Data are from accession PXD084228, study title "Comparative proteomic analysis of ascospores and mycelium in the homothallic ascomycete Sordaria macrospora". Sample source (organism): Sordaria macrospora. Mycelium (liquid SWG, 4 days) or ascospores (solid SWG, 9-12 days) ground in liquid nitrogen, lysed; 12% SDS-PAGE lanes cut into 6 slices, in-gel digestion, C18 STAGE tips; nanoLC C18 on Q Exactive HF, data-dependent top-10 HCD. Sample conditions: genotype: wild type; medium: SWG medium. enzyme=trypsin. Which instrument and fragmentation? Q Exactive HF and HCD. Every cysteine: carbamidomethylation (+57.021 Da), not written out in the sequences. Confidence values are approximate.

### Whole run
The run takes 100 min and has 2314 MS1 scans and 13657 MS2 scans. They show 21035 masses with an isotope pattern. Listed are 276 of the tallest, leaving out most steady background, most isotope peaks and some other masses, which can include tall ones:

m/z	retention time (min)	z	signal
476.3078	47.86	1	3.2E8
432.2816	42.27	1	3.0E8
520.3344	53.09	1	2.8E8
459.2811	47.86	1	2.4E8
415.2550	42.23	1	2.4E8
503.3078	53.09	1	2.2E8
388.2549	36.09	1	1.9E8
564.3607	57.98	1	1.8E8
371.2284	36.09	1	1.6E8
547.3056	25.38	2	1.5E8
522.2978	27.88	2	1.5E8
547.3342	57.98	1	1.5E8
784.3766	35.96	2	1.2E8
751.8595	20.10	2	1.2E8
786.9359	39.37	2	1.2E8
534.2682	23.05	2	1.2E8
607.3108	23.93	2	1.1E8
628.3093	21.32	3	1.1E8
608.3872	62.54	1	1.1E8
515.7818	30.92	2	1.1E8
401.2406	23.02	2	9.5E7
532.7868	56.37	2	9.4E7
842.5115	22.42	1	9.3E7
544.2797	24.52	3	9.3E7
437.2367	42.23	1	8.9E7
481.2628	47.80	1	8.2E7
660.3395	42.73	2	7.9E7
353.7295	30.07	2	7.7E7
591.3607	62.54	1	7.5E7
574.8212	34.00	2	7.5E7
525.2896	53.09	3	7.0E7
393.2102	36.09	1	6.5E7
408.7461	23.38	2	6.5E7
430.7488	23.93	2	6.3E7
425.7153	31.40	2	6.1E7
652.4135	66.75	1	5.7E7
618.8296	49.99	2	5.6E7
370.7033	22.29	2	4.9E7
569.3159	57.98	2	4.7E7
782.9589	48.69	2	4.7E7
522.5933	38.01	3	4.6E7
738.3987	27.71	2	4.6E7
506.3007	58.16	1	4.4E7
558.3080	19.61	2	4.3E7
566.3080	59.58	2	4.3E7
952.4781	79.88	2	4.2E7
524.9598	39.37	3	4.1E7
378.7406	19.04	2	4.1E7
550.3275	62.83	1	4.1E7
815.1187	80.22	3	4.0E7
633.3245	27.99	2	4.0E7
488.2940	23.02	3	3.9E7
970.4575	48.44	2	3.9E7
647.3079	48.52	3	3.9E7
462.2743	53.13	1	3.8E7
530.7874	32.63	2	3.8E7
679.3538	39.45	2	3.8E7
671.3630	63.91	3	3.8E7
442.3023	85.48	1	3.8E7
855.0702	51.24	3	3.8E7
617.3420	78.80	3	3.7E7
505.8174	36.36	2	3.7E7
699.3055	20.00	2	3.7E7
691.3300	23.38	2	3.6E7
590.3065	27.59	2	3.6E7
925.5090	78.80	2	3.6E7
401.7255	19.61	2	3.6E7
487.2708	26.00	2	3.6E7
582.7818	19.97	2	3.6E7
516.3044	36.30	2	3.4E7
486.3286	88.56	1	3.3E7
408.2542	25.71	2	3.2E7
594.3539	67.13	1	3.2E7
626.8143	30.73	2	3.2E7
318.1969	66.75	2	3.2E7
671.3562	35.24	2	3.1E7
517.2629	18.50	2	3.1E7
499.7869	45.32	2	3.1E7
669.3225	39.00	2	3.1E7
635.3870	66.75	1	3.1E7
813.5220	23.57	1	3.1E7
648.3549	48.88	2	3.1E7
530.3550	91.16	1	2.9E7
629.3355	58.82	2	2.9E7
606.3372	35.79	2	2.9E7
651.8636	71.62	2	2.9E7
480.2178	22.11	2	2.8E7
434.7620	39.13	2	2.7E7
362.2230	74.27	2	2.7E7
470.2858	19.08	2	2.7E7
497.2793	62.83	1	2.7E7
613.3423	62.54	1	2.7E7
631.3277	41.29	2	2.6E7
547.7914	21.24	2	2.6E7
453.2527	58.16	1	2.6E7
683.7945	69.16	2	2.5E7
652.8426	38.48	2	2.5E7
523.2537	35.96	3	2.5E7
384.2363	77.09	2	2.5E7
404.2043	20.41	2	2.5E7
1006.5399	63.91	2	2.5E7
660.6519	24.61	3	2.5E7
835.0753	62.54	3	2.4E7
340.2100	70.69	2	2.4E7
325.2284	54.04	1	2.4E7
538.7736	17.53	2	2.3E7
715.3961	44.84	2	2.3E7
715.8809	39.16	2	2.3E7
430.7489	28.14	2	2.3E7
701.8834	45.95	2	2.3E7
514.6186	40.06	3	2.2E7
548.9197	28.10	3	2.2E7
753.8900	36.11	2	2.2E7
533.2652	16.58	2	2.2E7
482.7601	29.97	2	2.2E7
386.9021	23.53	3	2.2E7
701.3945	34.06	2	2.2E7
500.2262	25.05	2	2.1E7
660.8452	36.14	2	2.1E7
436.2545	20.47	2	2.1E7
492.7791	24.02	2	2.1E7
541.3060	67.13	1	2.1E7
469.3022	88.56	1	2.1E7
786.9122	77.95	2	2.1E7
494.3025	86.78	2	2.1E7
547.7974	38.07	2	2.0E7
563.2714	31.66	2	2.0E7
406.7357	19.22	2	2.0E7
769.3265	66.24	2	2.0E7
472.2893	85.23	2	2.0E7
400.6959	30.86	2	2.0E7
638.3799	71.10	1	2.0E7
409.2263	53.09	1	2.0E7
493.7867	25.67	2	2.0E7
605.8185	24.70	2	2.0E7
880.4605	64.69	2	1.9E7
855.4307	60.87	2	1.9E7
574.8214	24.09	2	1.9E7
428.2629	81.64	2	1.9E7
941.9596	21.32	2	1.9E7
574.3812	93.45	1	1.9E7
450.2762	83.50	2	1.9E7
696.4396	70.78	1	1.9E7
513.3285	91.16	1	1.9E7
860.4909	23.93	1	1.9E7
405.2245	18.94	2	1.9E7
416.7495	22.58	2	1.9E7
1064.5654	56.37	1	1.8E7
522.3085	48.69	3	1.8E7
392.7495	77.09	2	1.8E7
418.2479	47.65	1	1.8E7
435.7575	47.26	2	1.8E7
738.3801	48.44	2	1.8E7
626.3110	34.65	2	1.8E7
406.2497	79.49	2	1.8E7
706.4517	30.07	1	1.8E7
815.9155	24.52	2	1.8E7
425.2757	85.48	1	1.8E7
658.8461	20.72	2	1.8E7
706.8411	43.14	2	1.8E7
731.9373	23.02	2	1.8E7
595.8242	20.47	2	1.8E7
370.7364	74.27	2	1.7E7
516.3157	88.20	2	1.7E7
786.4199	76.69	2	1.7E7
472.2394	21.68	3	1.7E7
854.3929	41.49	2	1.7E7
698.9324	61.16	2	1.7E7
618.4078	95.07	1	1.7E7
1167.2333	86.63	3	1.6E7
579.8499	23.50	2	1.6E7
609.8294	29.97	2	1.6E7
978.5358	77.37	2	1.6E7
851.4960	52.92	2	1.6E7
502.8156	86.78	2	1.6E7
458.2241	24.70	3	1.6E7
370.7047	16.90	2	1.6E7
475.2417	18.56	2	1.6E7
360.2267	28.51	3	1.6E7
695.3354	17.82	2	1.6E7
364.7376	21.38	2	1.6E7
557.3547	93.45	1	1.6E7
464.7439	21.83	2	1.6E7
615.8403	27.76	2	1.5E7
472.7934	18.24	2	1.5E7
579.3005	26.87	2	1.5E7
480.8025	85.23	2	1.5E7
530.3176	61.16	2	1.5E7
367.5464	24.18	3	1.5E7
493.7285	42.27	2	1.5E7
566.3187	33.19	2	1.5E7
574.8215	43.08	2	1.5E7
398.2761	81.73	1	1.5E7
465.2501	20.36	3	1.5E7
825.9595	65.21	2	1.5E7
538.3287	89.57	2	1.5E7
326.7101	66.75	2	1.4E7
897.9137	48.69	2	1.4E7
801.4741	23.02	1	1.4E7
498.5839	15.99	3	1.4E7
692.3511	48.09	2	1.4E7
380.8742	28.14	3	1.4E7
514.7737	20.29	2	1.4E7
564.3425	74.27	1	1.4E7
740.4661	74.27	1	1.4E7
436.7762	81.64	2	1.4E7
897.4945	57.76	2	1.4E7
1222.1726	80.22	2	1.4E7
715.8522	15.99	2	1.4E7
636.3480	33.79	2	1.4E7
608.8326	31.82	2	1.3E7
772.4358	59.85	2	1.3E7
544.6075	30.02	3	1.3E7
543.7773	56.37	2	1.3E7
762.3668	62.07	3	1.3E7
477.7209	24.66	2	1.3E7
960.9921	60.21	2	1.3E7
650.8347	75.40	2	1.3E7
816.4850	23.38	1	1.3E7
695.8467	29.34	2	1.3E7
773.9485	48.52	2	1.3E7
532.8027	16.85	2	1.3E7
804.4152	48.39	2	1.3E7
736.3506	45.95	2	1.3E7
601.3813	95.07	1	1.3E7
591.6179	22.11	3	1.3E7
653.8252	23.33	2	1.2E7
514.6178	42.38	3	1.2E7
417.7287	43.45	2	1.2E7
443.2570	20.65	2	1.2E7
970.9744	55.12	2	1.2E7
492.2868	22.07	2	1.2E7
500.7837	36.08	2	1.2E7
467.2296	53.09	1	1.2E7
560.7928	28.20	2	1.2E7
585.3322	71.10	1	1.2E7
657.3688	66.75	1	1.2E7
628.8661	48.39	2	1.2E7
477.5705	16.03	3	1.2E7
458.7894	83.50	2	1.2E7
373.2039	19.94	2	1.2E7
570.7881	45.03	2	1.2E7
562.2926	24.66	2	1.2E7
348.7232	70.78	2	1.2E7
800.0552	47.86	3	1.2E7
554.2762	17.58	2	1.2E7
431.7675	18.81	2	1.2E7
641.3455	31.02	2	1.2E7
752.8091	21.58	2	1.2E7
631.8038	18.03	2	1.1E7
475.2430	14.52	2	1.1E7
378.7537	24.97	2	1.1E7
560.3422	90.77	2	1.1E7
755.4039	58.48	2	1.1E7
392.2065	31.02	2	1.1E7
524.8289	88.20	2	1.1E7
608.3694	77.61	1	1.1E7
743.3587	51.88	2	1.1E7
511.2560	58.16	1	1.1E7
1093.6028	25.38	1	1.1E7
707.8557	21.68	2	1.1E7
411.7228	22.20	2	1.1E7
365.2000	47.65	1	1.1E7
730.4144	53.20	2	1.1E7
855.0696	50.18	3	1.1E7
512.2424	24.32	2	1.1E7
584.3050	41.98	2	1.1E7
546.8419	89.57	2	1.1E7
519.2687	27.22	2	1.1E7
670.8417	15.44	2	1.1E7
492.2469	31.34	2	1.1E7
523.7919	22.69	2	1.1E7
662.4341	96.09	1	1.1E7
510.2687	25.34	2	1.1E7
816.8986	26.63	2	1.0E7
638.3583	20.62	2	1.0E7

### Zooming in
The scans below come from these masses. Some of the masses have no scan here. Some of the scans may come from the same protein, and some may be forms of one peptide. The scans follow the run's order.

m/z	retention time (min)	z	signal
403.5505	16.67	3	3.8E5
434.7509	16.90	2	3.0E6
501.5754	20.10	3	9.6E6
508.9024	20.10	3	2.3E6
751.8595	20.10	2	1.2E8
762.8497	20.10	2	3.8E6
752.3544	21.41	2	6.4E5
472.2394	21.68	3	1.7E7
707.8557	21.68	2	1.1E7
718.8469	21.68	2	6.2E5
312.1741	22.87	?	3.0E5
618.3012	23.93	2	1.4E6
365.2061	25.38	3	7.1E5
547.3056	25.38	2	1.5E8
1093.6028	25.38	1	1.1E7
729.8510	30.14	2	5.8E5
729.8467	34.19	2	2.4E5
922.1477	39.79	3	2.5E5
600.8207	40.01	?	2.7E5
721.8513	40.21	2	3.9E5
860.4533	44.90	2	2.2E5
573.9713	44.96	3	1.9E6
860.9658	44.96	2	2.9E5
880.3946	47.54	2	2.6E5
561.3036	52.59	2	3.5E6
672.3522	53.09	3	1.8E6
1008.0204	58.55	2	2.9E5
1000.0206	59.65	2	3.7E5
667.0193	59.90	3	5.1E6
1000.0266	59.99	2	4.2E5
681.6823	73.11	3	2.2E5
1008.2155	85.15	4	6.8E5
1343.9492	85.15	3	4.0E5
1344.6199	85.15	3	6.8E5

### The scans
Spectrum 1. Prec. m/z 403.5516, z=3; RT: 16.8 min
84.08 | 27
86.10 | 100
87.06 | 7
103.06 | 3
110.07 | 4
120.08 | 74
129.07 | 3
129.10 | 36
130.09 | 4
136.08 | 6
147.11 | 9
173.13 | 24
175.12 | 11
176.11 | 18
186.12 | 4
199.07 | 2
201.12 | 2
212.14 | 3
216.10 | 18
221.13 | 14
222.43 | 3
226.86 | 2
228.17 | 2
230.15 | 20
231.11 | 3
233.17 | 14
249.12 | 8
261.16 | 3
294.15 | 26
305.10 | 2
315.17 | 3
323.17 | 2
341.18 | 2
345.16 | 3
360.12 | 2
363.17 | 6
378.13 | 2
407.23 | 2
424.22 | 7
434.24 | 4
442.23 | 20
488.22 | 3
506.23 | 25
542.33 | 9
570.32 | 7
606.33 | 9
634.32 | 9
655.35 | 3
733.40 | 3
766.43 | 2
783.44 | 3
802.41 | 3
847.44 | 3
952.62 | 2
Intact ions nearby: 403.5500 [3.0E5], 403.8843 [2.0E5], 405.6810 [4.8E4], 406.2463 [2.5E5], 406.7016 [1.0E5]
Peptide candidates:
  IFTNVKPDM[Oxidation]K: 0.99
Protein: Aldehyde dehydrogenase (SMACR_08869, A0A8S8ZEQ2)
Identified fragments:
y1	147.11
y2	294.15
y4	506.23
y5	634.32
y6	733.40
y7	847.44
y7 2+	424.22
b2	261.16
y1-H2O	129.10
y1-NH3	130.09
y2-CH4SO	230.15
y4-CH4SO	442.23
y4-H2O	488.22
y5-CH4SO	570.32
b7-NH3	783.44
a2	233.17
internal TN	216.10
internal FT-CO	221.13
internal VK	228.17
internal FT-H2O	231.11
internal FT	249.12
internal TNV	315.17
internal KPD	341.18
internal FTN-H2O	345.16
internal PDM[Oxidation]	360.12
internal FTN	363.17
immonium K-NH3	84.08
immonium L/I	86.10
immonium N	87.06
immonium F	120.08

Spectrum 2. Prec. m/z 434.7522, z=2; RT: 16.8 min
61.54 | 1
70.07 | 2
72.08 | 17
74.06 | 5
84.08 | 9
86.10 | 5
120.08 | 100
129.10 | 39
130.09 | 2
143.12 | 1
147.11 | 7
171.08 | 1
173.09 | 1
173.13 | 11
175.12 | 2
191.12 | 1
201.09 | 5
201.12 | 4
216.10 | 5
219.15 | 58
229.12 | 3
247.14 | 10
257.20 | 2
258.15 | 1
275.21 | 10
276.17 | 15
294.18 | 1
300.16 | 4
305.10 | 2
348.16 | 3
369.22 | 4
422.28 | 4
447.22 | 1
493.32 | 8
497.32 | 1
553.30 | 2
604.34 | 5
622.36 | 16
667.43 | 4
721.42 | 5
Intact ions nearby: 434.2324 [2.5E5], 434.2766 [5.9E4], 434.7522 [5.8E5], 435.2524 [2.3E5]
Peptide candidates:
  FVEAFKK: 0.99
Protein: Aldehyde dehydrogenase (SMACR_08869, A0A8S8ZEQ2)
Identified fragments:
y1	147.11
y2	275.21
y3	422.28
y4	493.32
y5	622.36
y6	721.42
b2	247.14
b4	447.22
y1-H2O	129.10
y1-NH3	130.09
y2-H2O	257.20
y5-H2O	604.34
a2	219.15
internal EA-CO	173.09
internal EA	201.09
internal VE-CO	201.12
internal VE	229.12
internal FK	276.17
internal VEA	300.16
internal EAF	348.16
immonium V	72.08
immonium K-NH3	84.08
immonium F	120.08

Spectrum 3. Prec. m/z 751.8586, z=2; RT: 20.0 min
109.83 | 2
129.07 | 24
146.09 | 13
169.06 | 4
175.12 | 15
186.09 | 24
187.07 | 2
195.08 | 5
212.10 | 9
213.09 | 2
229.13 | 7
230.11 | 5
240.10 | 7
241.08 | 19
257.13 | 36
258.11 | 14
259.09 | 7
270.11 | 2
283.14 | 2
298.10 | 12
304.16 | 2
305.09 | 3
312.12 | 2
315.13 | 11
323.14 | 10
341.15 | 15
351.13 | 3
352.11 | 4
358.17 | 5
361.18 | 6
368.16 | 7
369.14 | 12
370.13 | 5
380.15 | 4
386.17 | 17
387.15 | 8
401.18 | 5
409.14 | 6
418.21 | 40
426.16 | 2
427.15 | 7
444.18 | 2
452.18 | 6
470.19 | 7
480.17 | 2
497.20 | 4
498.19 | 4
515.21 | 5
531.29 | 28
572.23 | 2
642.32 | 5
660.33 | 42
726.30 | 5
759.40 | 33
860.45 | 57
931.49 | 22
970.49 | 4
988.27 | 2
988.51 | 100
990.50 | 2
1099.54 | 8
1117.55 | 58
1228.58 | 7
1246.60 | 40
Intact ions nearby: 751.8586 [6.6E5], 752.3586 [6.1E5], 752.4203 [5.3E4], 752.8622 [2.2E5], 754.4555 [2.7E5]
Peptide candidates:
  AGQEEGATVEIGGER: 0.99
Protein: Aldehyde dehydrogenase (SMACR_08869, A0A8S8ZEQ2)
Identified fragments:
y1	175.12
y2	304.16
y3	361.18
y4	418.21
y5	531.29
y6	660.33
y7	759.40
y8	860.45
y9	931.49
y10	988.51
y11	1117.55
y12	1246.60
b2	129.07
b3	257.13
b4	386.17
b5	515.21
b6	572.23
y4-NH3	401.18
y6-H2O	642.32
y10-H2O	970.49
y11-H2O	1099.54
y12-H2O	1228.58
b3-NH3	240.10
b4-H2O	368.16
b4-NH3	369.14
b5-H2O	497.20
b5-NH3	498.19
b8-H2O	726.30
a3	229.13
a4	358.17
internal EG-H2O	169.06
internal GQ	186.09
internal EG	187.07
internal GAT-H2O	212.10
internal GAT	230.11
internal EE-H2O	241.08
internal QE	258.11
internal EE	259.09
internal GQE	315.13
internal QEE	387.15
internal GQEE	444.18

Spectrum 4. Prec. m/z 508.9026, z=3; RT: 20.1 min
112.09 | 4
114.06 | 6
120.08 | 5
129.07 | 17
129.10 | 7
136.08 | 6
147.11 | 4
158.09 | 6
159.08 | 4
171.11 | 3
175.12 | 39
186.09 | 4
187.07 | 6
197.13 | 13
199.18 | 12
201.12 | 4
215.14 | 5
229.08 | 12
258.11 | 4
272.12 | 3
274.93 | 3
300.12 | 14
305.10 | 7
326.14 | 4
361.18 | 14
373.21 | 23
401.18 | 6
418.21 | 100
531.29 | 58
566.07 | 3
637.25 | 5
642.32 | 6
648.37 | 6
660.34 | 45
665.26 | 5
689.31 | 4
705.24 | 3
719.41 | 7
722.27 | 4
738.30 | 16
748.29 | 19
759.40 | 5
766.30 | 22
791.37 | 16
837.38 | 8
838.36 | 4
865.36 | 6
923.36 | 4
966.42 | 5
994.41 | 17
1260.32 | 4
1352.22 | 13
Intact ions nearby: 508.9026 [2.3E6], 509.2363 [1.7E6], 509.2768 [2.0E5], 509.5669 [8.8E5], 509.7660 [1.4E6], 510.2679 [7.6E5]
Compared with scan 3, this peptide measures about 21.98 Da heavier. The peaks in common include that scan's b2, y1, y3, y4, y5, y6 and y7.
Peptide candidates:
  AGQEEGATVEIGGER with a sodium ion in place of a proton (+21.982 Da); the site is not settled: 0.90
Protein: Aldehyde dehydrogenase (SMACR_08869, A0A8S8ZEQ2)
Identified fragments:
y1	175.12
y3	361.18
y4	418.21
y5	531.29
y6	660.34
y7	759.40
b2	129.07
b7	665.26
b8	766.30
b9	865.36
b10	994.41
y1-NH3	158.09
y4-NH3	401.18
y6-H2O	642.32
b8-H2O	748.29
a7	637.25
a8	738.30
a9	837.38
a10	966.42
internal EG-CO	159.08
internal IG	171.11
internal GQ	186.09
internal EG	187.07
internal TV	201.12
internal EGA	258.11
immonium R-NH3	112.09

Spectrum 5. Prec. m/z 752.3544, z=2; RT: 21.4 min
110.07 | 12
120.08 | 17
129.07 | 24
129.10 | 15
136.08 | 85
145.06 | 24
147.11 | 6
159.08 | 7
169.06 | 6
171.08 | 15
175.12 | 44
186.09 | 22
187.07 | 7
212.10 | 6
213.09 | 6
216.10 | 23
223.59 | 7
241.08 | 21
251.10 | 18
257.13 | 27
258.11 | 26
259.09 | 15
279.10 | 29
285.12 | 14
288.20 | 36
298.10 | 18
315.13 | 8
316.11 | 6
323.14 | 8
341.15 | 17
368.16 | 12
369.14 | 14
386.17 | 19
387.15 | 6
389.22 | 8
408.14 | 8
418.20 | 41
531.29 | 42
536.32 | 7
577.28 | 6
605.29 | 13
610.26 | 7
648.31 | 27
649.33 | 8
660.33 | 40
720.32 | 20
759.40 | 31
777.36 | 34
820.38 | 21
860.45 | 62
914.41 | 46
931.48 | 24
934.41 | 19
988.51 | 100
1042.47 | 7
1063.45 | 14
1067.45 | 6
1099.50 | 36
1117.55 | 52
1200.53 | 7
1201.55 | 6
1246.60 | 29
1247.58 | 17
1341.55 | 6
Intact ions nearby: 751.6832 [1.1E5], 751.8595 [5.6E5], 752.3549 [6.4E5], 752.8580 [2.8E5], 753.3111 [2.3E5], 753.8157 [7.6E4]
Peptide candidates:
  AGQEEGATVEIGGER at M+1: 0.60
  AGQ[Deamidated]EEGATVEIGGER: 0.30
The extra dalton could be deamidation or an isotope peak.
Protein: Aldehyde dehydrogenase (SMACR_08869, A0A8S8ZEQ2)
Identified fragments for the first candidate:
y1	175.12
y4	418.20
y5	531.29
y6	660.33
y7	759.40
y8	860.45
y9	931.48
y10	988.51
y11	1117.55
y12	1246.60
b2	129.07
b3	257.13
b4	386.17
b4-H2O	368.16
b4-NH3	369.14
internal EG-CO	159.08
internal EG-H2O	169.06
internal GQ	186.09
internal EG	187.07
internal EE-H2O	241.08
internal QE	258.11
internal EE	259.09
internal EEG-H2O	298.10
internal GQE	315.13
internal EEG	316.11
internal QEE	387.15

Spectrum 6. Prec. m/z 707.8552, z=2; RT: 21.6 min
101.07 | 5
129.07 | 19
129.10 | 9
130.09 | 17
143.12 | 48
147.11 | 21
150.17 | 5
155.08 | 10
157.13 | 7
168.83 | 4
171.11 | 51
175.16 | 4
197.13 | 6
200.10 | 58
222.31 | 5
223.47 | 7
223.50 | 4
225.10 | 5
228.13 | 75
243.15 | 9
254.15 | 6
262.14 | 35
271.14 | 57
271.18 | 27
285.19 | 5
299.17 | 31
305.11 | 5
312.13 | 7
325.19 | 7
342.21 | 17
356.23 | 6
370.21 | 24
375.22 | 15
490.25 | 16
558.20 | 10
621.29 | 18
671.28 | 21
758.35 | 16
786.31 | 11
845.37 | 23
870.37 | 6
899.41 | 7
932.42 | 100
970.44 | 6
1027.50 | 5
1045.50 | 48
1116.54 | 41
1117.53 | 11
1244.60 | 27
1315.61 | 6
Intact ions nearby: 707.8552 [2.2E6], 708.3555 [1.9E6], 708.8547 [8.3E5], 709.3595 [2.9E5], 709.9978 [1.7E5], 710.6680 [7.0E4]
Peptide candidates:
  VAGAAISSHMDIDK: 0.99
Protein: Aldehyde dehydrogenase (SMACR_08869, A0A8S8ZEQ2)
Identified fragments:
y1	147.11
y2	262.14
y3	375.22
y4	490.25
y5	621.29
y6	758.35
y7	845.37
y8	932.42
y9	1045.50
y10	1116.54
y12	1244.60
y13	1315.61
b2	171.11
b3	228.13
b4	299.17
b5	370.21
y1-H2O	129.10
y1-NH3	130.09
y9-H2O	1027.50
a2	143.12
a4	271.18
a5	342.21
internal AG-CO	101.07
internal AG	129.07
internal AGA	200.10
internal AGAA	271.14
internal SSH	312.13

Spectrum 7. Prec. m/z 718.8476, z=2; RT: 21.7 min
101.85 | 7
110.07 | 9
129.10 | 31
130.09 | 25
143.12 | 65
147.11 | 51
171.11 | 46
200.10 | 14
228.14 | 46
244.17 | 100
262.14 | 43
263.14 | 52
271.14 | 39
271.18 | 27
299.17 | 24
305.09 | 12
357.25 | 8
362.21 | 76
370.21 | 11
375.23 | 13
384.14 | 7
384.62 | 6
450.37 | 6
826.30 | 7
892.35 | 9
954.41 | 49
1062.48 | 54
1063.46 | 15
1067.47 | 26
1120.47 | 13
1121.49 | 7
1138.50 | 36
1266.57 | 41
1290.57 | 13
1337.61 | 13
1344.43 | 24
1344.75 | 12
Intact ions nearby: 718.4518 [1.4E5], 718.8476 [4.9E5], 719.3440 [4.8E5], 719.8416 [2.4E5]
Relative to scan 6, this peptide measures about 21.98 Da heavier. Recurring here: that scan's b2, b3, b4, b5, y1, y2 and y3. Shifted by that mass: scan 6's y8 to 954.41, y9 to 1067.47, y12 to 1266.57, y13 to 1337.61.
Peptide candidates:
  VAGAAISSHMDIDK plus a sodium ion in place of a proton (+21.982 Da), site not determined: 0.90
Protein: Aldehyde dehydrogenase (SMACR_08869, A0A8S8ZEQ2)
Identified fragments:
y1	147.11
y2	262.14
y3	375.23
y8	954.41
y9	1067.47
y10	1138.50
y12	1266.57
y13	1337.61
b2	171.11
b3	228.14
b4	299.17
b5	370.21
b11	1062.48
b13	1290.57
y1-H2O	129.10
y1-NH3	130.09
y10-NH3	1121.49
a2	143.12
a4	271.18
internal AGA	200.10
internal AGAA	271.14
immonium H	110.07

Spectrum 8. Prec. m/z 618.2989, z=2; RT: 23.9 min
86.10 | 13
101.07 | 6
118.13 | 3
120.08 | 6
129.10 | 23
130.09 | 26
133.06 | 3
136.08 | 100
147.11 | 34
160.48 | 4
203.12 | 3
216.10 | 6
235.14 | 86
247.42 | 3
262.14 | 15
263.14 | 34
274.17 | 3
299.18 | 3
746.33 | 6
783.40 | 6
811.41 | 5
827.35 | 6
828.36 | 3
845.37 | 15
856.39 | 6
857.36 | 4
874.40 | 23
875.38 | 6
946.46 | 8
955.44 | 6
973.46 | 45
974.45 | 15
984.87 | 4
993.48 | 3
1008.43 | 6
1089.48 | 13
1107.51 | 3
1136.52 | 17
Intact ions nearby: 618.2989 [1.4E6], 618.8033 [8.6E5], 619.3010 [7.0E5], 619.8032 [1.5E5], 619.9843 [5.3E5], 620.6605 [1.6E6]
Peptide candidates:
  VYVQEGIYDK with a sodium ion in place of a proton (+21.982 Da) (unlocalised): 0.90
Protein: Aldehyde dehydrogenase (SMACR_08869, A0A8S8ZEQ2)
Identified fragments:
y1	147.11
y2	262.14
y6	746.33
y7	874.40
y8	973.46
y9	1136.52
b2	263.14
b7	811.41
b8	974.45
b9	1089.48
y1-H2O	129.10
y1-NH3	130.09
y7-H2O	856.39
y7-NH3	857.36
y8-H2O	955.44
a2	235.14
a7	783.40
a8	946.46
immonium L/I	86.10
immonium Q	101.07
immonium Y	136.08

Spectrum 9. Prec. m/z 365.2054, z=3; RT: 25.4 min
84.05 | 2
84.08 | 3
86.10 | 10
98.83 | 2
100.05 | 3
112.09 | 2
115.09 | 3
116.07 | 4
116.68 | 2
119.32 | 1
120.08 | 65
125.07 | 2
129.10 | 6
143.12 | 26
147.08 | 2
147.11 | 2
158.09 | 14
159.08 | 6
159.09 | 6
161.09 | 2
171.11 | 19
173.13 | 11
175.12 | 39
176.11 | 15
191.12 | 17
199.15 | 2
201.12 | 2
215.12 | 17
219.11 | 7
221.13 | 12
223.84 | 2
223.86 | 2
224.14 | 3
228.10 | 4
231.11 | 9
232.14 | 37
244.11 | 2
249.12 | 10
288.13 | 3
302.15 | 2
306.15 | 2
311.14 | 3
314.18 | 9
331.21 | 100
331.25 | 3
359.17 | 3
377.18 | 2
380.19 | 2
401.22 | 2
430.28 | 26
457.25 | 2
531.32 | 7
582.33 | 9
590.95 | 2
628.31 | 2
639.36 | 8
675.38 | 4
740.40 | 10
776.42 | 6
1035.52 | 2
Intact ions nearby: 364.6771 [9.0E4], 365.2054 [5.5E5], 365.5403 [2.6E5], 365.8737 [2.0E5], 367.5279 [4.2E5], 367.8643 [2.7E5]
Peptide candidates:
  VAFTGSTVVGR: 0.99
Protein: Aldehyde dehydrogenase (SMACR_08869, A0A8S8ZEQ2)
Identified fragments:
y1	175.12
y2	232.14
y3	331.21
y4	430.28
y5	531.32
y7	675.38
y8	776.42
b2	171.11
y1-NH3	158.09
y2-NH3	215.12
y3-NH3	314.18
b4-H2O	401.22
a2	143.12
internal TG	159.08
internal TV-CO	173.13
internal AF-CO	191.12
internal VV	199.15
internal TV	201.12
internal AF	219.11
internal FT-CO	221.13
internal FT-H2O	231.11
internal FT	249.12
internal FTG-H2O	288.13
internal FTG	306.15
internal AFTG	377.18
immonium R-NH3	112.09
immonium F	120.08

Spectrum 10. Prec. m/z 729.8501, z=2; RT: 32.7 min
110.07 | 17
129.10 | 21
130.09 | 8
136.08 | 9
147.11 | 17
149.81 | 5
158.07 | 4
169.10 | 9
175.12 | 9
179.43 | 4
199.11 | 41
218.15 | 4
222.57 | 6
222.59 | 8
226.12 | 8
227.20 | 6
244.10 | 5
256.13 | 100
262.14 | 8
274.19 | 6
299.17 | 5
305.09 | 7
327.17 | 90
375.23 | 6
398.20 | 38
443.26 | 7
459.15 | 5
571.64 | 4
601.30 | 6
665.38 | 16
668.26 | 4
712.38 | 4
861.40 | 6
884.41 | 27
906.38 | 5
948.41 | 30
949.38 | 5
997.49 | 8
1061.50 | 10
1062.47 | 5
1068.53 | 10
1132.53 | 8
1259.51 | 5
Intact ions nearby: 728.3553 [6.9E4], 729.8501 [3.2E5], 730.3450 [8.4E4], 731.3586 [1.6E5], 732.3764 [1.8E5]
Relative to scan 6, this peptide measures about 43.99 Da heavier. The peaks in common include scan 6's y1, y2 and y3.
Peptide candidates:
  [Formyl]-VAGAAISSHM[Oxidation]DIDK: 0.90
Protein: Aldehyde dehydrogenase (SMACR_08869, A0A8S8ZEQ2)
Identified fragments:
y1	147.11
y2	262.14
y3	375.23
y8	948.41
y9	1061.50
y10	1132.53
b2	199.11
b3	256.13
b4	327.17
b5	398.20
y1-H2O	129.10
y1-NH3	130.09
y8-CH4SO	884.41
y10-CH4SO	1068.53
a4	299.17
immonium H	110.07

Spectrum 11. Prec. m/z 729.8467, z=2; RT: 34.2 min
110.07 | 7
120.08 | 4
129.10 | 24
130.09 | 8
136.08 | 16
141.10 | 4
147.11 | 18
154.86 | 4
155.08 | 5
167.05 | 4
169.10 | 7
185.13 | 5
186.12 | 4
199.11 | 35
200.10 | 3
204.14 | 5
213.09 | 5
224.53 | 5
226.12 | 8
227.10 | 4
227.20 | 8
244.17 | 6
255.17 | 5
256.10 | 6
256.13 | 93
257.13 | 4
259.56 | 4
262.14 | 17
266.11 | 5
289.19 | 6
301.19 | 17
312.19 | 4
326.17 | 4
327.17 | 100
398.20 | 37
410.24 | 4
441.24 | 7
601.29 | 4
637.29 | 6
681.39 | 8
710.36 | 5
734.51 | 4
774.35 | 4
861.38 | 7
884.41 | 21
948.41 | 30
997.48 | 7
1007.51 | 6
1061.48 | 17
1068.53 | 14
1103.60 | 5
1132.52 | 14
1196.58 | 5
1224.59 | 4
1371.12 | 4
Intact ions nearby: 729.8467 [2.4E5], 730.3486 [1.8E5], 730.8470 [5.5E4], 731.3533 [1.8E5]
Same precursor as scan 10, but 2 min later. Shared peaks include that scan's b3, b4, b5, y1, y2, y8, y9 and y10.
Peptide candidates:
  [Formyl]-VAGAAISSHM[Oxidation]DIDK: 0.90
Protein: Aldehyde dehydrogenase (SMACR_08869, A0A8S8ZEQ2)
Identified fragments:
y1	147.11
y2	262.14
y5	637.29
y6	774.35
y7	861.38
y8	948.41
y9	1061.48
y10	1132.52
b2	199.11
b3	256.13
b4	327.17
b5	398.20
y1-H2O	129.10
y1-NH3	130.09
y8-CH4SO	884.41
y10-CH4SO	1068.53
internal AI	185.13
internal AGA	200.10
immonium H	110.07

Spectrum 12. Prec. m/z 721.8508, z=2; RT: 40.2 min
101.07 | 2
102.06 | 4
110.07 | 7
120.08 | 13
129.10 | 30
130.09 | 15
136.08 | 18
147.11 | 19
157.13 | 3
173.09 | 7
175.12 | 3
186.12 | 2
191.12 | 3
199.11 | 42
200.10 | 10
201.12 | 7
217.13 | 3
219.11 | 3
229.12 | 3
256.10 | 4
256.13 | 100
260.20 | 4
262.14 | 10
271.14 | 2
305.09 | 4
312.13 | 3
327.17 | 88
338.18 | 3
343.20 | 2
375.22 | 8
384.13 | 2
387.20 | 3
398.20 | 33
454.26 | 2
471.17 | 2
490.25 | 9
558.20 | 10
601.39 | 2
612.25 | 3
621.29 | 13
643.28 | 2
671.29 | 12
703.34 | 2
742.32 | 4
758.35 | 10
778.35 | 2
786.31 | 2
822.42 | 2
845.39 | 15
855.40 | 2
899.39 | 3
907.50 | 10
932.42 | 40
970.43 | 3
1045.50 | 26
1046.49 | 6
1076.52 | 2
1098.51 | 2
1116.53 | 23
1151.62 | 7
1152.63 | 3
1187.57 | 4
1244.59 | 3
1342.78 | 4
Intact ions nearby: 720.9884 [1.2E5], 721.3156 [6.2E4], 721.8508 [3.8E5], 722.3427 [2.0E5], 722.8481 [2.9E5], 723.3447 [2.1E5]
Compared with scan 11, this peptide measures about 15.99 Da lighter. Recurring here: that scan's b2, b3, b4, b5, y1 and y2. Moved by the same mass: scan 11's y5 to 621.29, y6 to 758.35, y7 to 845.39, y8 to 932.42, y9 to 1045.50.
Peptide candidates:
  [Formyl]-VAGAAISSHMDIDK: 0.90
Protein: Aldehyde dehydrogenase (SMACR_08869, A0A8S8ZEQ2)
Identified fragments:
y1	147.11
y2	262.14
y3	375.22
y4	490.25
y5	621.29
y6	758.35
y7	845.39
y8	932.42
y9	1045.50
y10	1116.53
y11	1187.57
y12	1244.59
b2	199.11
b3	256.13
b4	327.17
b5	398.20
y1-H2O	129.10
y1-NH3	130.09
internal AGA	200.10
internal IS	201.12
internal DI	229.12
internal AGAA	271.14
internal SSH	312.13
internal HMD	384.13
internal SHMD	471.17
immonium H	110.07

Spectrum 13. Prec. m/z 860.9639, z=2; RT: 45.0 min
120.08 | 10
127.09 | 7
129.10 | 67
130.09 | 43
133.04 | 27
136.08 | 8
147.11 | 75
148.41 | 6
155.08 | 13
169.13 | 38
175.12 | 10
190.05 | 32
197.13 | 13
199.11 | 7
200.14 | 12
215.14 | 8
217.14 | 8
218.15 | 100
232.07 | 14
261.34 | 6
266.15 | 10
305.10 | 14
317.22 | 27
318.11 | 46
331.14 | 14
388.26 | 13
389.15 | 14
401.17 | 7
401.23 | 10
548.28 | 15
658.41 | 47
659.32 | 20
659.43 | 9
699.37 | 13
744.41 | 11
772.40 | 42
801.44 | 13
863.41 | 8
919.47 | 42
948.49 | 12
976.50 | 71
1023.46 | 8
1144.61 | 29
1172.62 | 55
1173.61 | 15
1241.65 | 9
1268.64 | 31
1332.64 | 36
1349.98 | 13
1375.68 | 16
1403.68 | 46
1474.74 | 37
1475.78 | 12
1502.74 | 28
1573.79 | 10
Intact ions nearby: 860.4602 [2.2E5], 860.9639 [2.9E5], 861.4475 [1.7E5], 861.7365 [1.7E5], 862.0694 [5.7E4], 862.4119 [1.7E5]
Peptide candidates:
  IMREEIFGPVCAVAK at M+1: 0.90
Protein: Aldehyde dehydrogenase (SMACR_08869, A0A8S8ZEQ2)
Identified fragments:
y1	147.11
y2	218.15
y3	317.22
y4	388.26
y5	548.28
y7	744.41
y8	801.44
y9	948.49
y13	1475.78
b3	401.23
b5	659.32
b6	772.40
b7	919.47
b8	976.50
b10	1172.62
b11	1332.64
b12	1403.68
b13	1502.74
b14	1573.79
y1-H2O	129.10
y1-NH3	130.09
y2-H2O	200.14
y11-NH3	1173.61
a2	217.14
internal GP-CO	127.09
internal GP	155.08
internal PV-CO	169.13
internal PV	197.13
internal CA	232.07
internal VCA	331.14
immonium F	120.08
immonium C(cam)	133.04

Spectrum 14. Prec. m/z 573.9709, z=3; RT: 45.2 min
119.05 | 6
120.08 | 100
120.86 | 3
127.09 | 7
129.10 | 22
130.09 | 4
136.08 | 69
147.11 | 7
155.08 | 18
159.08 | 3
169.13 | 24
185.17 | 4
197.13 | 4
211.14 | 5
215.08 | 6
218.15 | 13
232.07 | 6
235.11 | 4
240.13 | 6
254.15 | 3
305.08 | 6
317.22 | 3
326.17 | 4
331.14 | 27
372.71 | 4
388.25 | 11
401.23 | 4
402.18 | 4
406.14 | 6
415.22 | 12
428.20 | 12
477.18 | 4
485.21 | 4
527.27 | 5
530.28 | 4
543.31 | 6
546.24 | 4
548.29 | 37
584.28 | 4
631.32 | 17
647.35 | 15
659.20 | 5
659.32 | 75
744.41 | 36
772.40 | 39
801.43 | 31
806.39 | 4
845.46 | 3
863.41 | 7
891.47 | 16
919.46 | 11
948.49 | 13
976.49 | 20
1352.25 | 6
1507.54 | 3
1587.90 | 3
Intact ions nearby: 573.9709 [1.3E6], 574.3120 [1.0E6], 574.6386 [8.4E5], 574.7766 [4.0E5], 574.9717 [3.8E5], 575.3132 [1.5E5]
Peptide candidates:
  IMREEIFGPVCAVAK: 0.99
Protein: Aldehyde dehydrogenase (SMACR_08869, A0A8S8ZEQ2)
Identified fragments:
y1	147.11
y2	218.15
y3	317.22
y4	388.25
y5	548.29
y6	647.35
y7	744.41
y7 2+	372.71
y8	801.43
y9	948.49
b3	401.23
b4	530.28
b5	659.32
b6	772.40
b7	919.46
b8	976.49
y1-H2O	129.10
y1-NH3	130.09
a5	631.32
a7	891.47
internal GP-CO	127.09
internal GP	155.08
internal PV-CO	169.13
internal PV	197.13
internal CA	232.07
internal GPV	254.15
internal VCA	331.14
internal CAVA	402.18
internal PVCA	428.20
immonium F	120.08

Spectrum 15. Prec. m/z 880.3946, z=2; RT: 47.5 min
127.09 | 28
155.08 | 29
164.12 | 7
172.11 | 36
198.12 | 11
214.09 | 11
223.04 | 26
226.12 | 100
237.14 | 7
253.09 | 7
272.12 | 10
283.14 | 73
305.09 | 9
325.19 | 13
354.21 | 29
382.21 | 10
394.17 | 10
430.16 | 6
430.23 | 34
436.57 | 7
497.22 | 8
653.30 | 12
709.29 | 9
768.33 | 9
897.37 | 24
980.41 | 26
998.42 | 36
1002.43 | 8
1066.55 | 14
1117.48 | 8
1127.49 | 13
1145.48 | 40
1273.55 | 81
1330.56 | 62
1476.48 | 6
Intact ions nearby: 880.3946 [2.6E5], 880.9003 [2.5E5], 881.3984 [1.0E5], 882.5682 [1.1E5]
Peptide candidates:
  VGDPFHDETFQGPQVS: 0.99
Protein: Aldehyde dehydrogenase (SMACR_08869, A0A8S8ZEQ2)
Identified fragments:
y4	430.23
b3	272.12
b6	653.30
b7	768.33
b8	897.37
b9	998.42
b10	1145.48
b11	1273.55
b12	1330.56
b9-H2O	980.41
b10-H2O	1127.49
a10	1117.48
internal GP-CO	127.09
internal GP	155.08
internal PQ-CO	198.12
internal PQ	226.12
internal HD	253.09
internal PQV	325.19

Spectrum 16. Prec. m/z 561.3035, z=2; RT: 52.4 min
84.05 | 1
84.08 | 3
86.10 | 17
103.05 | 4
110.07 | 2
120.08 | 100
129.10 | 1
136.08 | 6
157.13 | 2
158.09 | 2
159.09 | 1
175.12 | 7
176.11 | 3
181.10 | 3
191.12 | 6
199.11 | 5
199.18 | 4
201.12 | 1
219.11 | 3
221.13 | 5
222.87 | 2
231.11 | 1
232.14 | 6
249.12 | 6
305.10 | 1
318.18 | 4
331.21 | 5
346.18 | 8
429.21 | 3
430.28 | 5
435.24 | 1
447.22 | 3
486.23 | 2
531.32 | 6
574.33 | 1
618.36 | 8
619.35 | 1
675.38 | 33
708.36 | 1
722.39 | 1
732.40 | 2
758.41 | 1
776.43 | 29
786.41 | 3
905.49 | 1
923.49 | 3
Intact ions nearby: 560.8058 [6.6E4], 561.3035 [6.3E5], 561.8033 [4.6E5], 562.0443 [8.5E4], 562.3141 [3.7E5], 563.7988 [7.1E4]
Compared with scan 9, the neutral mass is about 28.00 Da heavier. Recurring here: that scan's y1, y2, y3, y4, y5, y7 and y8. Shifted by that mass: that scan's b2 to 199.11.
Peptide candidates:
  [Formyl]-VAFTGSTVVGR: 0.85
  something unlisted: 0.15
Protein: Aldehyde dehydrogenase (SMACR_08869, A0A8S8ZEQ2)
Identified fragments:
y1	175.12
y2	232.14
y3	331.21
y4	430.28
y5	531.32
y6	618.36
y7	675.38
y8	776.43
y9	923.49
b2	199.11
b3	346.18
b4	447.22
y1-NH3	158.09
y8-H2O	758.41
y9-H2O	905.49
b2-H2O	181.10
b4-H2O	429.21
b5-H2O	486.23
a3	318.18
internal AF-CO	191.12
internal TV	201.12
internal AF	219.11
internal FT-CO	221.13
internal FT-H2O	231.11
internal FT	249.12
immonium F	120.08

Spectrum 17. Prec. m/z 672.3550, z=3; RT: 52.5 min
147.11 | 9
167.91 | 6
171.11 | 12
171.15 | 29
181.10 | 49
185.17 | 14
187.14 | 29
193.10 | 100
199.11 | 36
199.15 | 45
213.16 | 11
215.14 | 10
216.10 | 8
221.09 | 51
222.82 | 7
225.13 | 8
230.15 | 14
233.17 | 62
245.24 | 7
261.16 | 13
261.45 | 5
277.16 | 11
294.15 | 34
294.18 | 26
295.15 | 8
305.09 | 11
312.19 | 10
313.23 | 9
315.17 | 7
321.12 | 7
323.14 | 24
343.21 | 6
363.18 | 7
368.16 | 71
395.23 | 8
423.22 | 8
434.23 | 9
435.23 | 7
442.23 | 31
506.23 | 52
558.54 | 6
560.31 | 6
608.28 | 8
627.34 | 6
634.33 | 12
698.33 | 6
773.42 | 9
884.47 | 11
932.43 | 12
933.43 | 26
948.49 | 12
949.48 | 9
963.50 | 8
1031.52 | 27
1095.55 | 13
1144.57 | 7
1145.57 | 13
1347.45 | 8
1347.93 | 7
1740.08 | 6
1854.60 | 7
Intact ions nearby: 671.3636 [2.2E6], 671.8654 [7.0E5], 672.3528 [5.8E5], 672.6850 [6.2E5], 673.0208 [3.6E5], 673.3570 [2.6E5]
Compared with scan 1, this peptide measures about 806.41 Da heavier. The peaks in common include that scan's y1, y2, y4 and y5.
Peptide candidates:
  GYFIQPTIFTNVKPDM[Oxidation]K: 0.99
Protein: Aldehyde dehydrogenase (SMACR_08869, A0A8S8ZEQ2)
Identified fragments:
y1	147.11
y2	294.15
y4	506.23
y5	634.33
y8	948.49
y9	1095.55
b2	221.09
b3	368.16
y2-CH4SO	230.15
y4-CH4SO	442.23
a2	193.10
internal PTI-H2O	294.18
internal PTI	312.19
internal TNV	315.17
internal PTIFT	560.31

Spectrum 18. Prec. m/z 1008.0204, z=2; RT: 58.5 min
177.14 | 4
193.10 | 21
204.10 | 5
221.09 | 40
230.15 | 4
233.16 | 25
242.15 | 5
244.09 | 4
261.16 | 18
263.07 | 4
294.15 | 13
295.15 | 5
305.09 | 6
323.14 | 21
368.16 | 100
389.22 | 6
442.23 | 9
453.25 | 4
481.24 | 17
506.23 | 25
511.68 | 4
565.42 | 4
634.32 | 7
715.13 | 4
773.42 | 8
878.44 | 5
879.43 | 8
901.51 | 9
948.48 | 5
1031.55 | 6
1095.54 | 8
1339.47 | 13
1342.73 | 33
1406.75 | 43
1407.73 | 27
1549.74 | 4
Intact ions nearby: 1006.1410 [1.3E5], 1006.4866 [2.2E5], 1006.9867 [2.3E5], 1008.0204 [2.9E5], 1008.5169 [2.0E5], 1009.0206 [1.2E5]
Same neutral mass as scan 17, at another charge, but 6 min later. Recurring here: that scan's b2, b3, y2, y4, y5, y8 and y9.
Peptide candidates:
  GYFIQPTIFTNVKPDM[Oxidation]K: 0.99
Protein: Aldehyde dehydrogenase (SMACR_08869, A0A8S8ZEQ2)
Identified fragments:
y2	294.15
y4	506.23
y5	634.32
y8	948.48
y9	1095.54
y12	1406.75
b2	221.09
b3	368.16
b4	481.24
y2-CH4SO	230.15
y4-CH4SO	442.23
y9-CH4SO	1031.55
y12-CH4SO	1342.73
a2	193.10
internal FI-CO	233.16
internal IQ	242.15
internal FI	261.16
internal FIQ	389.22

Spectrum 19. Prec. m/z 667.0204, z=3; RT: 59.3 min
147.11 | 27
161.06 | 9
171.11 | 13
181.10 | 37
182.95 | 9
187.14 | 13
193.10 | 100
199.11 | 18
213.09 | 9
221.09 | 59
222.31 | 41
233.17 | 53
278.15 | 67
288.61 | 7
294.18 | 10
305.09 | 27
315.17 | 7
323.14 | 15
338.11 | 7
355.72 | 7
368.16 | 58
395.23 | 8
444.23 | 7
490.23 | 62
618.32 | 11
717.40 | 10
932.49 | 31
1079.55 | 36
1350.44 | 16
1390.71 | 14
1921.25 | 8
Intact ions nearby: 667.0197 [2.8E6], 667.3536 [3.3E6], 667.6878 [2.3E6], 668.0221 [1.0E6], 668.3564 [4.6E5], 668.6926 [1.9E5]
Compared with scan 18, this peptide measures about 15.99 Da lighter. Shared peaks include that scan's b2 and b3. Shifted by that mass: scan 18's y2 to 278.15, y4 to 490.23, y5 to 618.32, y8 to 932.49, y9 to 1079.55.
Peptide candidates:
  GYFIQPTIFTNVKPDMK: 0.99
Protein: Aldehyde dehydrogenase (SMACR_08869, A0A8S8ZEQ2)
Identified fragments:
y1	147.11
y2	278.15
y4	490.23
y5	618.32
y6	717.40
y8	932.49
y9	1079.55
b2	221.09
b3	368.16
a2	193.10
internal PT-CO	171.11
internal PT-H2O	181.10
internal PT	199.11
internal PD	213.09
internal TNV	315.17

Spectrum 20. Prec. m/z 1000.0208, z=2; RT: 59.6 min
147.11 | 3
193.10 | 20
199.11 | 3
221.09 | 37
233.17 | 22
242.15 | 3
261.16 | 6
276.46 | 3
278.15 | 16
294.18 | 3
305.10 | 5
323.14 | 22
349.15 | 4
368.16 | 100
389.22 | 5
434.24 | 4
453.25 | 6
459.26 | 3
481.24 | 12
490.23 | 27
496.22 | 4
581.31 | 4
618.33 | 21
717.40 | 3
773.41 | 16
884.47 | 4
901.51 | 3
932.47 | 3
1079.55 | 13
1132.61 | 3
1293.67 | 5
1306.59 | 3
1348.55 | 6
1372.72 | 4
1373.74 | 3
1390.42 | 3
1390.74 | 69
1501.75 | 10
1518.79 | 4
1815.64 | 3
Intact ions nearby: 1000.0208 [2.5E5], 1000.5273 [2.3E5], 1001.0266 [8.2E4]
Same neutral mass as scan 19, in a different charge state and at about the same time. The peaks in common include scan 19's b2, b3, y1, y2, y4, y5, y6 and y9.
Peptide candidates:
  GYFIQPTIFTNVKPDMK: 0.99
Protein: Aldehyde dehydrogenase (SMACR_08869, A0A8S8ZEQ2)
Identified fragments:
y1	147.11
y2	278.15
y4	490.23
y5	618.33
y6	717.40
y9	1079.55
y12	1390.74
y13	1518.79
b2	221.09
b3	368.16
b4	481.24
y12-H2O	1372.72
a2	193.10
a4	453.25
internal PT	199.11
internal FI-CO	233.17
internal IQ	242.15
internal FI	261.16
internal FIQ	389.22
internal PTIF	459.26

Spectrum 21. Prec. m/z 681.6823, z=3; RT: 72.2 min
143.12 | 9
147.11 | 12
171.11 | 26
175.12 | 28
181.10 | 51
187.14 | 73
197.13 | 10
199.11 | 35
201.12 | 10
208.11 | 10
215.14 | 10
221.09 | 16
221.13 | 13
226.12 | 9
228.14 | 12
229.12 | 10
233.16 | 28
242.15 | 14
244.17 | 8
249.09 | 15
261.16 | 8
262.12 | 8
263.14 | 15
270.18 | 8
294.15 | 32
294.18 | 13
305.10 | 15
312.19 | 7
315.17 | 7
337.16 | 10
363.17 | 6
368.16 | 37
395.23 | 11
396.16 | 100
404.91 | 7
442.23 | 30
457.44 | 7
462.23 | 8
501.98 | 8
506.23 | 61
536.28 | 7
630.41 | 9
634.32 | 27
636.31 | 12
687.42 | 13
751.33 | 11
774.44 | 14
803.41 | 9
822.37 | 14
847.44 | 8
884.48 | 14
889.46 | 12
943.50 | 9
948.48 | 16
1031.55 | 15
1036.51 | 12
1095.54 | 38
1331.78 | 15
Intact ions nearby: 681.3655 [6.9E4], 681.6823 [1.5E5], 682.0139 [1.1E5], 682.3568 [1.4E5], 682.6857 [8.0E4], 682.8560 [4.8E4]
Compared with scan 17, the neutral mass is about 27.98 Da heavier. The peaks in common include that scan's y1, y2, y4 and y5.
Peptide candidates:
  [Formyl]-GYFIQPTIFTNVKPDM[Oxidation]K: 0.85
  something unlisted: 0.15
Protein: Aldehyde dehydrogenase (SMACR_08869, A0A8S8ZEQ2)
Identified fragments:
y1	147.11
y2	294.15
y4	506.23
y5	634.32
y7	847.44
b2	249.09
b3	396.16
b8	948.48
b9	1095.54
y4-CH4SO	442.23
y8-CH4SO	884.48
y9-CH4SO	1031.55
y15-NH3 2+	889.46
a2	221.09
a3	368.16
internal PTI-H2O	294.18
internal PTI	312.19
internal TNV	315.17
internal FTN	363.17

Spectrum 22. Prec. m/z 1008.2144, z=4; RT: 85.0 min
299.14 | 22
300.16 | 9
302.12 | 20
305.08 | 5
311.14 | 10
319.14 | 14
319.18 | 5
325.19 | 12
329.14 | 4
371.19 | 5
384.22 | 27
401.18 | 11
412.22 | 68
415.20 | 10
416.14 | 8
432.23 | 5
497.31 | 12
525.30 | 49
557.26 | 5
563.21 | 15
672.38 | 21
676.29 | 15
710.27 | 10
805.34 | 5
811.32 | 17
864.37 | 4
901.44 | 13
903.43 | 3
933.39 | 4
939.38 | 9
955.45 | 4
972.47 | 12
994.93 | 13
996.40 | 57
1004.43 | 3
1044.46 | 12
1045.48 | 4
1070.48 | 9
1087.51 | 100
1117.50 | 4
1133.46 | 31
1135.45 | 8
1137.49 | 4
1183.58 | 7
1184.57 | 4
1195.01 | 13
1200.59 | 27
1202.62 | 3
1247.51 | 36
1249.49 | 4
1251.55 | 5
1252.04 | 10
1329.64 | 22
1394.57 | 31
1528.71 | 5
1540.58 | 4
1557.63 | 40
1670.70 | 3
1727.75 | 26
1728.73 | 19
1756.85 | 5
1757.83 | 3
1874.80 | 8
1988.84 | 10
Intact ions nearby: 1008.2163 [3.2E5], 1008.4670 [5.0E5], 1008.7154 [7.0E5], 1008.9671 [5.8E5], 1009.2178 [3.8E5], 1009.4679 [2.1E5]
Peptide candidates:
  SPNIIFNDADIEQAIDWVNFGIYFNHGQTCCAGSR: 0.95
Protein: Aldehyde dehydrogenase (SMACR_08869, A0A8S8ZEQ2)
Identified fragments:
y3	319.18
y6	710.27
y7	811.32
y8	939.38
y9	996.40
y10	1133.46
y11	1247.51
y12	1394.57
y13	1557.63
y14	1670.70
y15	1727.75
y15 2+	864.37
y16	1874.80
y17	1988.84
y17 2+	994.93
y18 2+	1044.46
y19 2+	1137.49
y20 2+	1195.01
y21 2+	1251.55
b3	299.14
b4	412.22
b5	525.30
b6	672.38
b8	901.44
b9	972.47
b10	1087.51
b11	1200.59
b12	1329.64
b14	1528.71
b16	1756.85
b9-NH3	955.45
b10-NH3	1070.48
b11-NH3	1183.58
a4	384.22
a5	497.31
internal ADI	300.16
internal EQA-H2O	311.14
internal NFG	319.14
internal PNI	325.19
internal EQA	329.14
internal IEQ	371.19
internal DWV	401.18
internal IDW	415.20
internal NDAD	416.14
internal NFGI	432.23
y21 2+ iso1	1252.04

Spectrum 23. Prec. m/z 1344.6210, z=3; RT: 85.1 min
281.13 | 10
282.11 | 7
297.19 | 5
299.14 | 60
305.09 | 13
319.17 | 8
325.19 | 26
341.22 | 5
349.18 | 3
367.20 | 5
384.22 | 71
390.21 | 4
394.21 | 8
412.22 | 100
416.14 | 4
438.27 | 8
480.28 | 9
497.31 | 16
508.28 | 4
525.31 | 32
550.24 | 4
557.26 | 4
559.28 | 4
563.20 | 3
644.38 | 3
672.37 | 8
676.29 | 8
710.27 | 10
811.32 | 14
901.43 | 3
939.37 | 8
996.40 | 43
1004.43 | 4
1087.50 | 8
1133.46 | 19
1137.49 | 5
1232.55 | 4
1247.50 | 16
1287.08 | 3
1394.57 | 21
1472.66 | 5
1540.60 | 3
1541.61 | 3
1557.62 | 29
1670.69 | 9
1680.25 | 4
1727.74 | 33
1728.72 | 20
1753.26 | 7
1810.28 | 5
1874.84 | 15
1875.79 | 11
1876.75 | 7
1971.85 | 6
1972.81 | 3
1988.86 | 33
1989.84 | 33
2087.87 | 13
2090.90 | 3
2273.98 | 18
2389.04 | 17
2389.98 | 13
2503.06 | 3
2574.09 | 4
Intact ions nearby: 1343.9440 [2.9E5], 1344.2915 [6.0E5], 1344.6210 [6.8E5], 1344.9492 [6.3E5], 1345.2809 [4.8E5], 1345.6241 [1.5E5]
Peptide candidates:
  SPNIIFNDADIEQAIDWVNFGIYFNHGQTCCAGSR at M+2: 0.55
  SPNIIFNDADIEQ[Deamidated]AIDWVNFGIYFNHGQTCCAGSR at M+1: 0.40
The extra dalton could be deamidation or an isotope peak.
Protein: Aldehyde dehydrogenase (SMACR_08869, A0A8S8ZEQ2)
Identified fragments for the first candidate:
y3	319.17
y4	390.21
y5	550.24
y6	710.27
y7	811.32
y8	939.37
y9	996.40
y10	1133.46
y11	1247.50
y12	1394.57
y13	1557.62
y14	1670.69
y15	1727.74
y16	1874.84
y17	1988.86
y19	2273.98
y19 2+	1137.49
y20	2389.04
y22 2+	1287.08
y30 2+	1753.26
b3	299.14
b4	412.22
b5	525.31
b6	672.37
b8	901.43
b10	1087.50
y13-NH3	1540.60
y17-NH3	1971.85
b3-H2O	281.13
b3-NH3	282.11
b4-H2O	394.21
b5-NH3	508.28
a4	384.22
a5	497.31
internal PNI	325.19
internal NII	341.22
internal NDAD	416.14
internal PNII	438.27
y13-NH3 iso1	1541.61

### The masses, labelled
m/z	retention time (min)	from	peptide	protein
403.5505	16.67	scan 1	IFTNVKPDM[Oxidation]K	Aldehyde dehydrogenase (A0A8S8ZEQ2)
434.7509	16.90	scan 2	FVEAFKK	Aldehyde dehydrogenase (A0A8S8ZEQ2)
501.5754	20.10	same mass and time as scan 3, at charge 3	AGQEEGATVEIGGER	Aldehyde dehydrogenase (A0A8S8ZEQ2)
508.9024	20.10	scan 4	AGQEEGATVEIGGER + a sodium ion in place of a proton (+21.982 Da) (site open)	Aldehyde dehydrogenase (A0A8S8ZEQ2)
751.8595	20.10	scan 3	AGQEEGATVEIGGER	Aldehyde dehydrogenase (A0A8S8ZEQ2)
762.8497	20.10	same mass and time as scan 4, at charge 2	AGQEEGATVEIGGER with a sodium ion in place of a proton (+21.982 Da); the site is not settled	Aldehyde dehydrogenase (A0A8S8ZEQ2)
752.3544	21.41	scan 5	AGQEEGATVEIGGER at M+1 (uncertain)	Aldehyde dehydrogenase (A0A8S8ZEQ2)
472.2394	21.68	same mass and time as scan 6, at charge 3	VAGAAISSHMDIDK	Aldehyde dehydrogenase (A0A8S8ZEQ2)
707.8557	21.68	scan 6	VAGAAISSHMDIDK	Aldehyde dehydrogenase (A0A8S8ZEQ2)
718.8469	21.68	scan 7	VAGAAISSHMDIDK plus a sodium ion in place of a proton (+21.982 Da), site not determined	Aldehyde dehydrogenase (A0A8S8ZEQ2)
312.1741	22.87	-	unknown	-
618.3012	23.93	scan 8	VYVQEGIYDK with a sodium ion in place of a proton (+21.982 Da) (unlocalised)	Aldehyde dehydrogenase (A0A8S8ZEQ2)
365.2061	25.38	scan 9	VAFTGSTVVGR	Aldehyde dehydrogenase (A0A8S8ZEQ2)
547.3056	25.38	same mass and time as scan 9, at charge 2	VAFTGSTVVGR	Aldehyde dehydrogenase (A0A8S8ZEQ2)
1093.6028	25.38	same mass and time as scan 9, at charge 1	VAFTGSTVVGR	Aldehyde dehydrogenase (A0A8S8ZEQ2)
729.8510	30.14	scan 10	[Formyl]-VAGAAISSHM[Oxidation]DIDK	Aldehyde dehydrogenase (A0A8S8ZEQ2)
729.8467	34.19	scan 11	[Formyl]-VAGAAISSHM[Oxidation]DIDK	Aldehyde dehydrogenase (A0A8S8ZEQ2)
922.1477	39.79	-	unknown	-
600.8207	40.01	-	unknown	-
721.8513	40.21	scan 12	[Formyl]-VAGAAISSHMDIDK	Aldehyde dehydrogenase (A0A8S8ZEQ2)
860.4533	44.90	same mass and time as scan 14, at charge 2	IMREEIFGPVCAVAK	Aldehyde dehydrogenase (A0A8S8ZEQ2)
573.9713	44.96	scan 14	IMREEIFGPVCAVAK	Aldehyde dehydrogenase (A0A8S8ZEQ2)
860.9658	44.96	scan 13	IMREEIFGPVCAVAK at M+1	Aldehyde dehydrogenase (A0A8S8ZEQ2)
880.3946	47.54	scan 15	VGDPFHDETFQGPQVS	Aldehyde dehydrogenase (A0A8S8ZEQ2)
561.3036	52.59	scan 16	[Formyl]-VAFTGSTVVGR	Aldehyde dehydrogenase (A0A8S8ZEQ2)
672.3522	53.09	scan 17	GYFIQPTIFTNVKPDM[Oxidation]K	Aldehyde dehydrogenase (A0A8S8ZEQ2)
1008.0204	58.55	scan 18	GYFIQPTIFTNVKPDM[Oxidation]K	Aldehyde dehydrogenase (A0A8S8ZEQ2)
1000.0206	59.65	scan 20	GYFIQPTIFTNVKPDMK	Aldehyde dehydrogenase (A0A8S8ZEQ2)
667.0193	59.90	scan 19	GYFIQPTIFTNVKPDMK	Aldehyde dehydrogenase (A0A8S8ZEQ2)
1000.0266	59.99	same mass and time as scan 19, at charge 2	GYFIQPTIFTNVKPDMK	Aldehyde dehydrogenase (A0A8S8ZEQ2)
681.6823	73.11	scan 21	[Formyl]-GYFIQPTIFTNVKPDM[Oxidation]K	Aldehyde dehydrogenase (A0A8S8ZEQ2)
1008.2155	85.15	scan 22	SPNIIFNDADIEQAIDWVNFGIYFNHGQTCCAGSR	Aldehyde dehydrogenase (A0A8S8ZEQ2)
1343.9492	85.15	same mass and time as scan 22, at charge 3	SPNIIFNDADIEQAIDWVNFGIYFNHGQTCCAGSR	Aldehyde dehydrogenase (A0A8S8ZEQ2)
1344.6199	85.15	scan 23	SPNIIFNDADIEQAIDWVNFGIYFNHGQTCCAGSR at M+2 (uncertain)	Aldehyde dehydrogenase (A0A8S8ZEQ2)

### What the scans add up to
- Scans 1, 2, 3, 4, 5, 6, 7, 8, 9, 10, 11, 12, 13, 14, 15, 16, 17, 18, 19, 20, 21, 22 and 23: 10 peptides of Aldehyde dehydrogenase (SMACR_08869, A0A8S8ZEQ2). These scans cover residues 225-249, 271-322, 329-344, 357-371 and 376-407 of its 494 residues.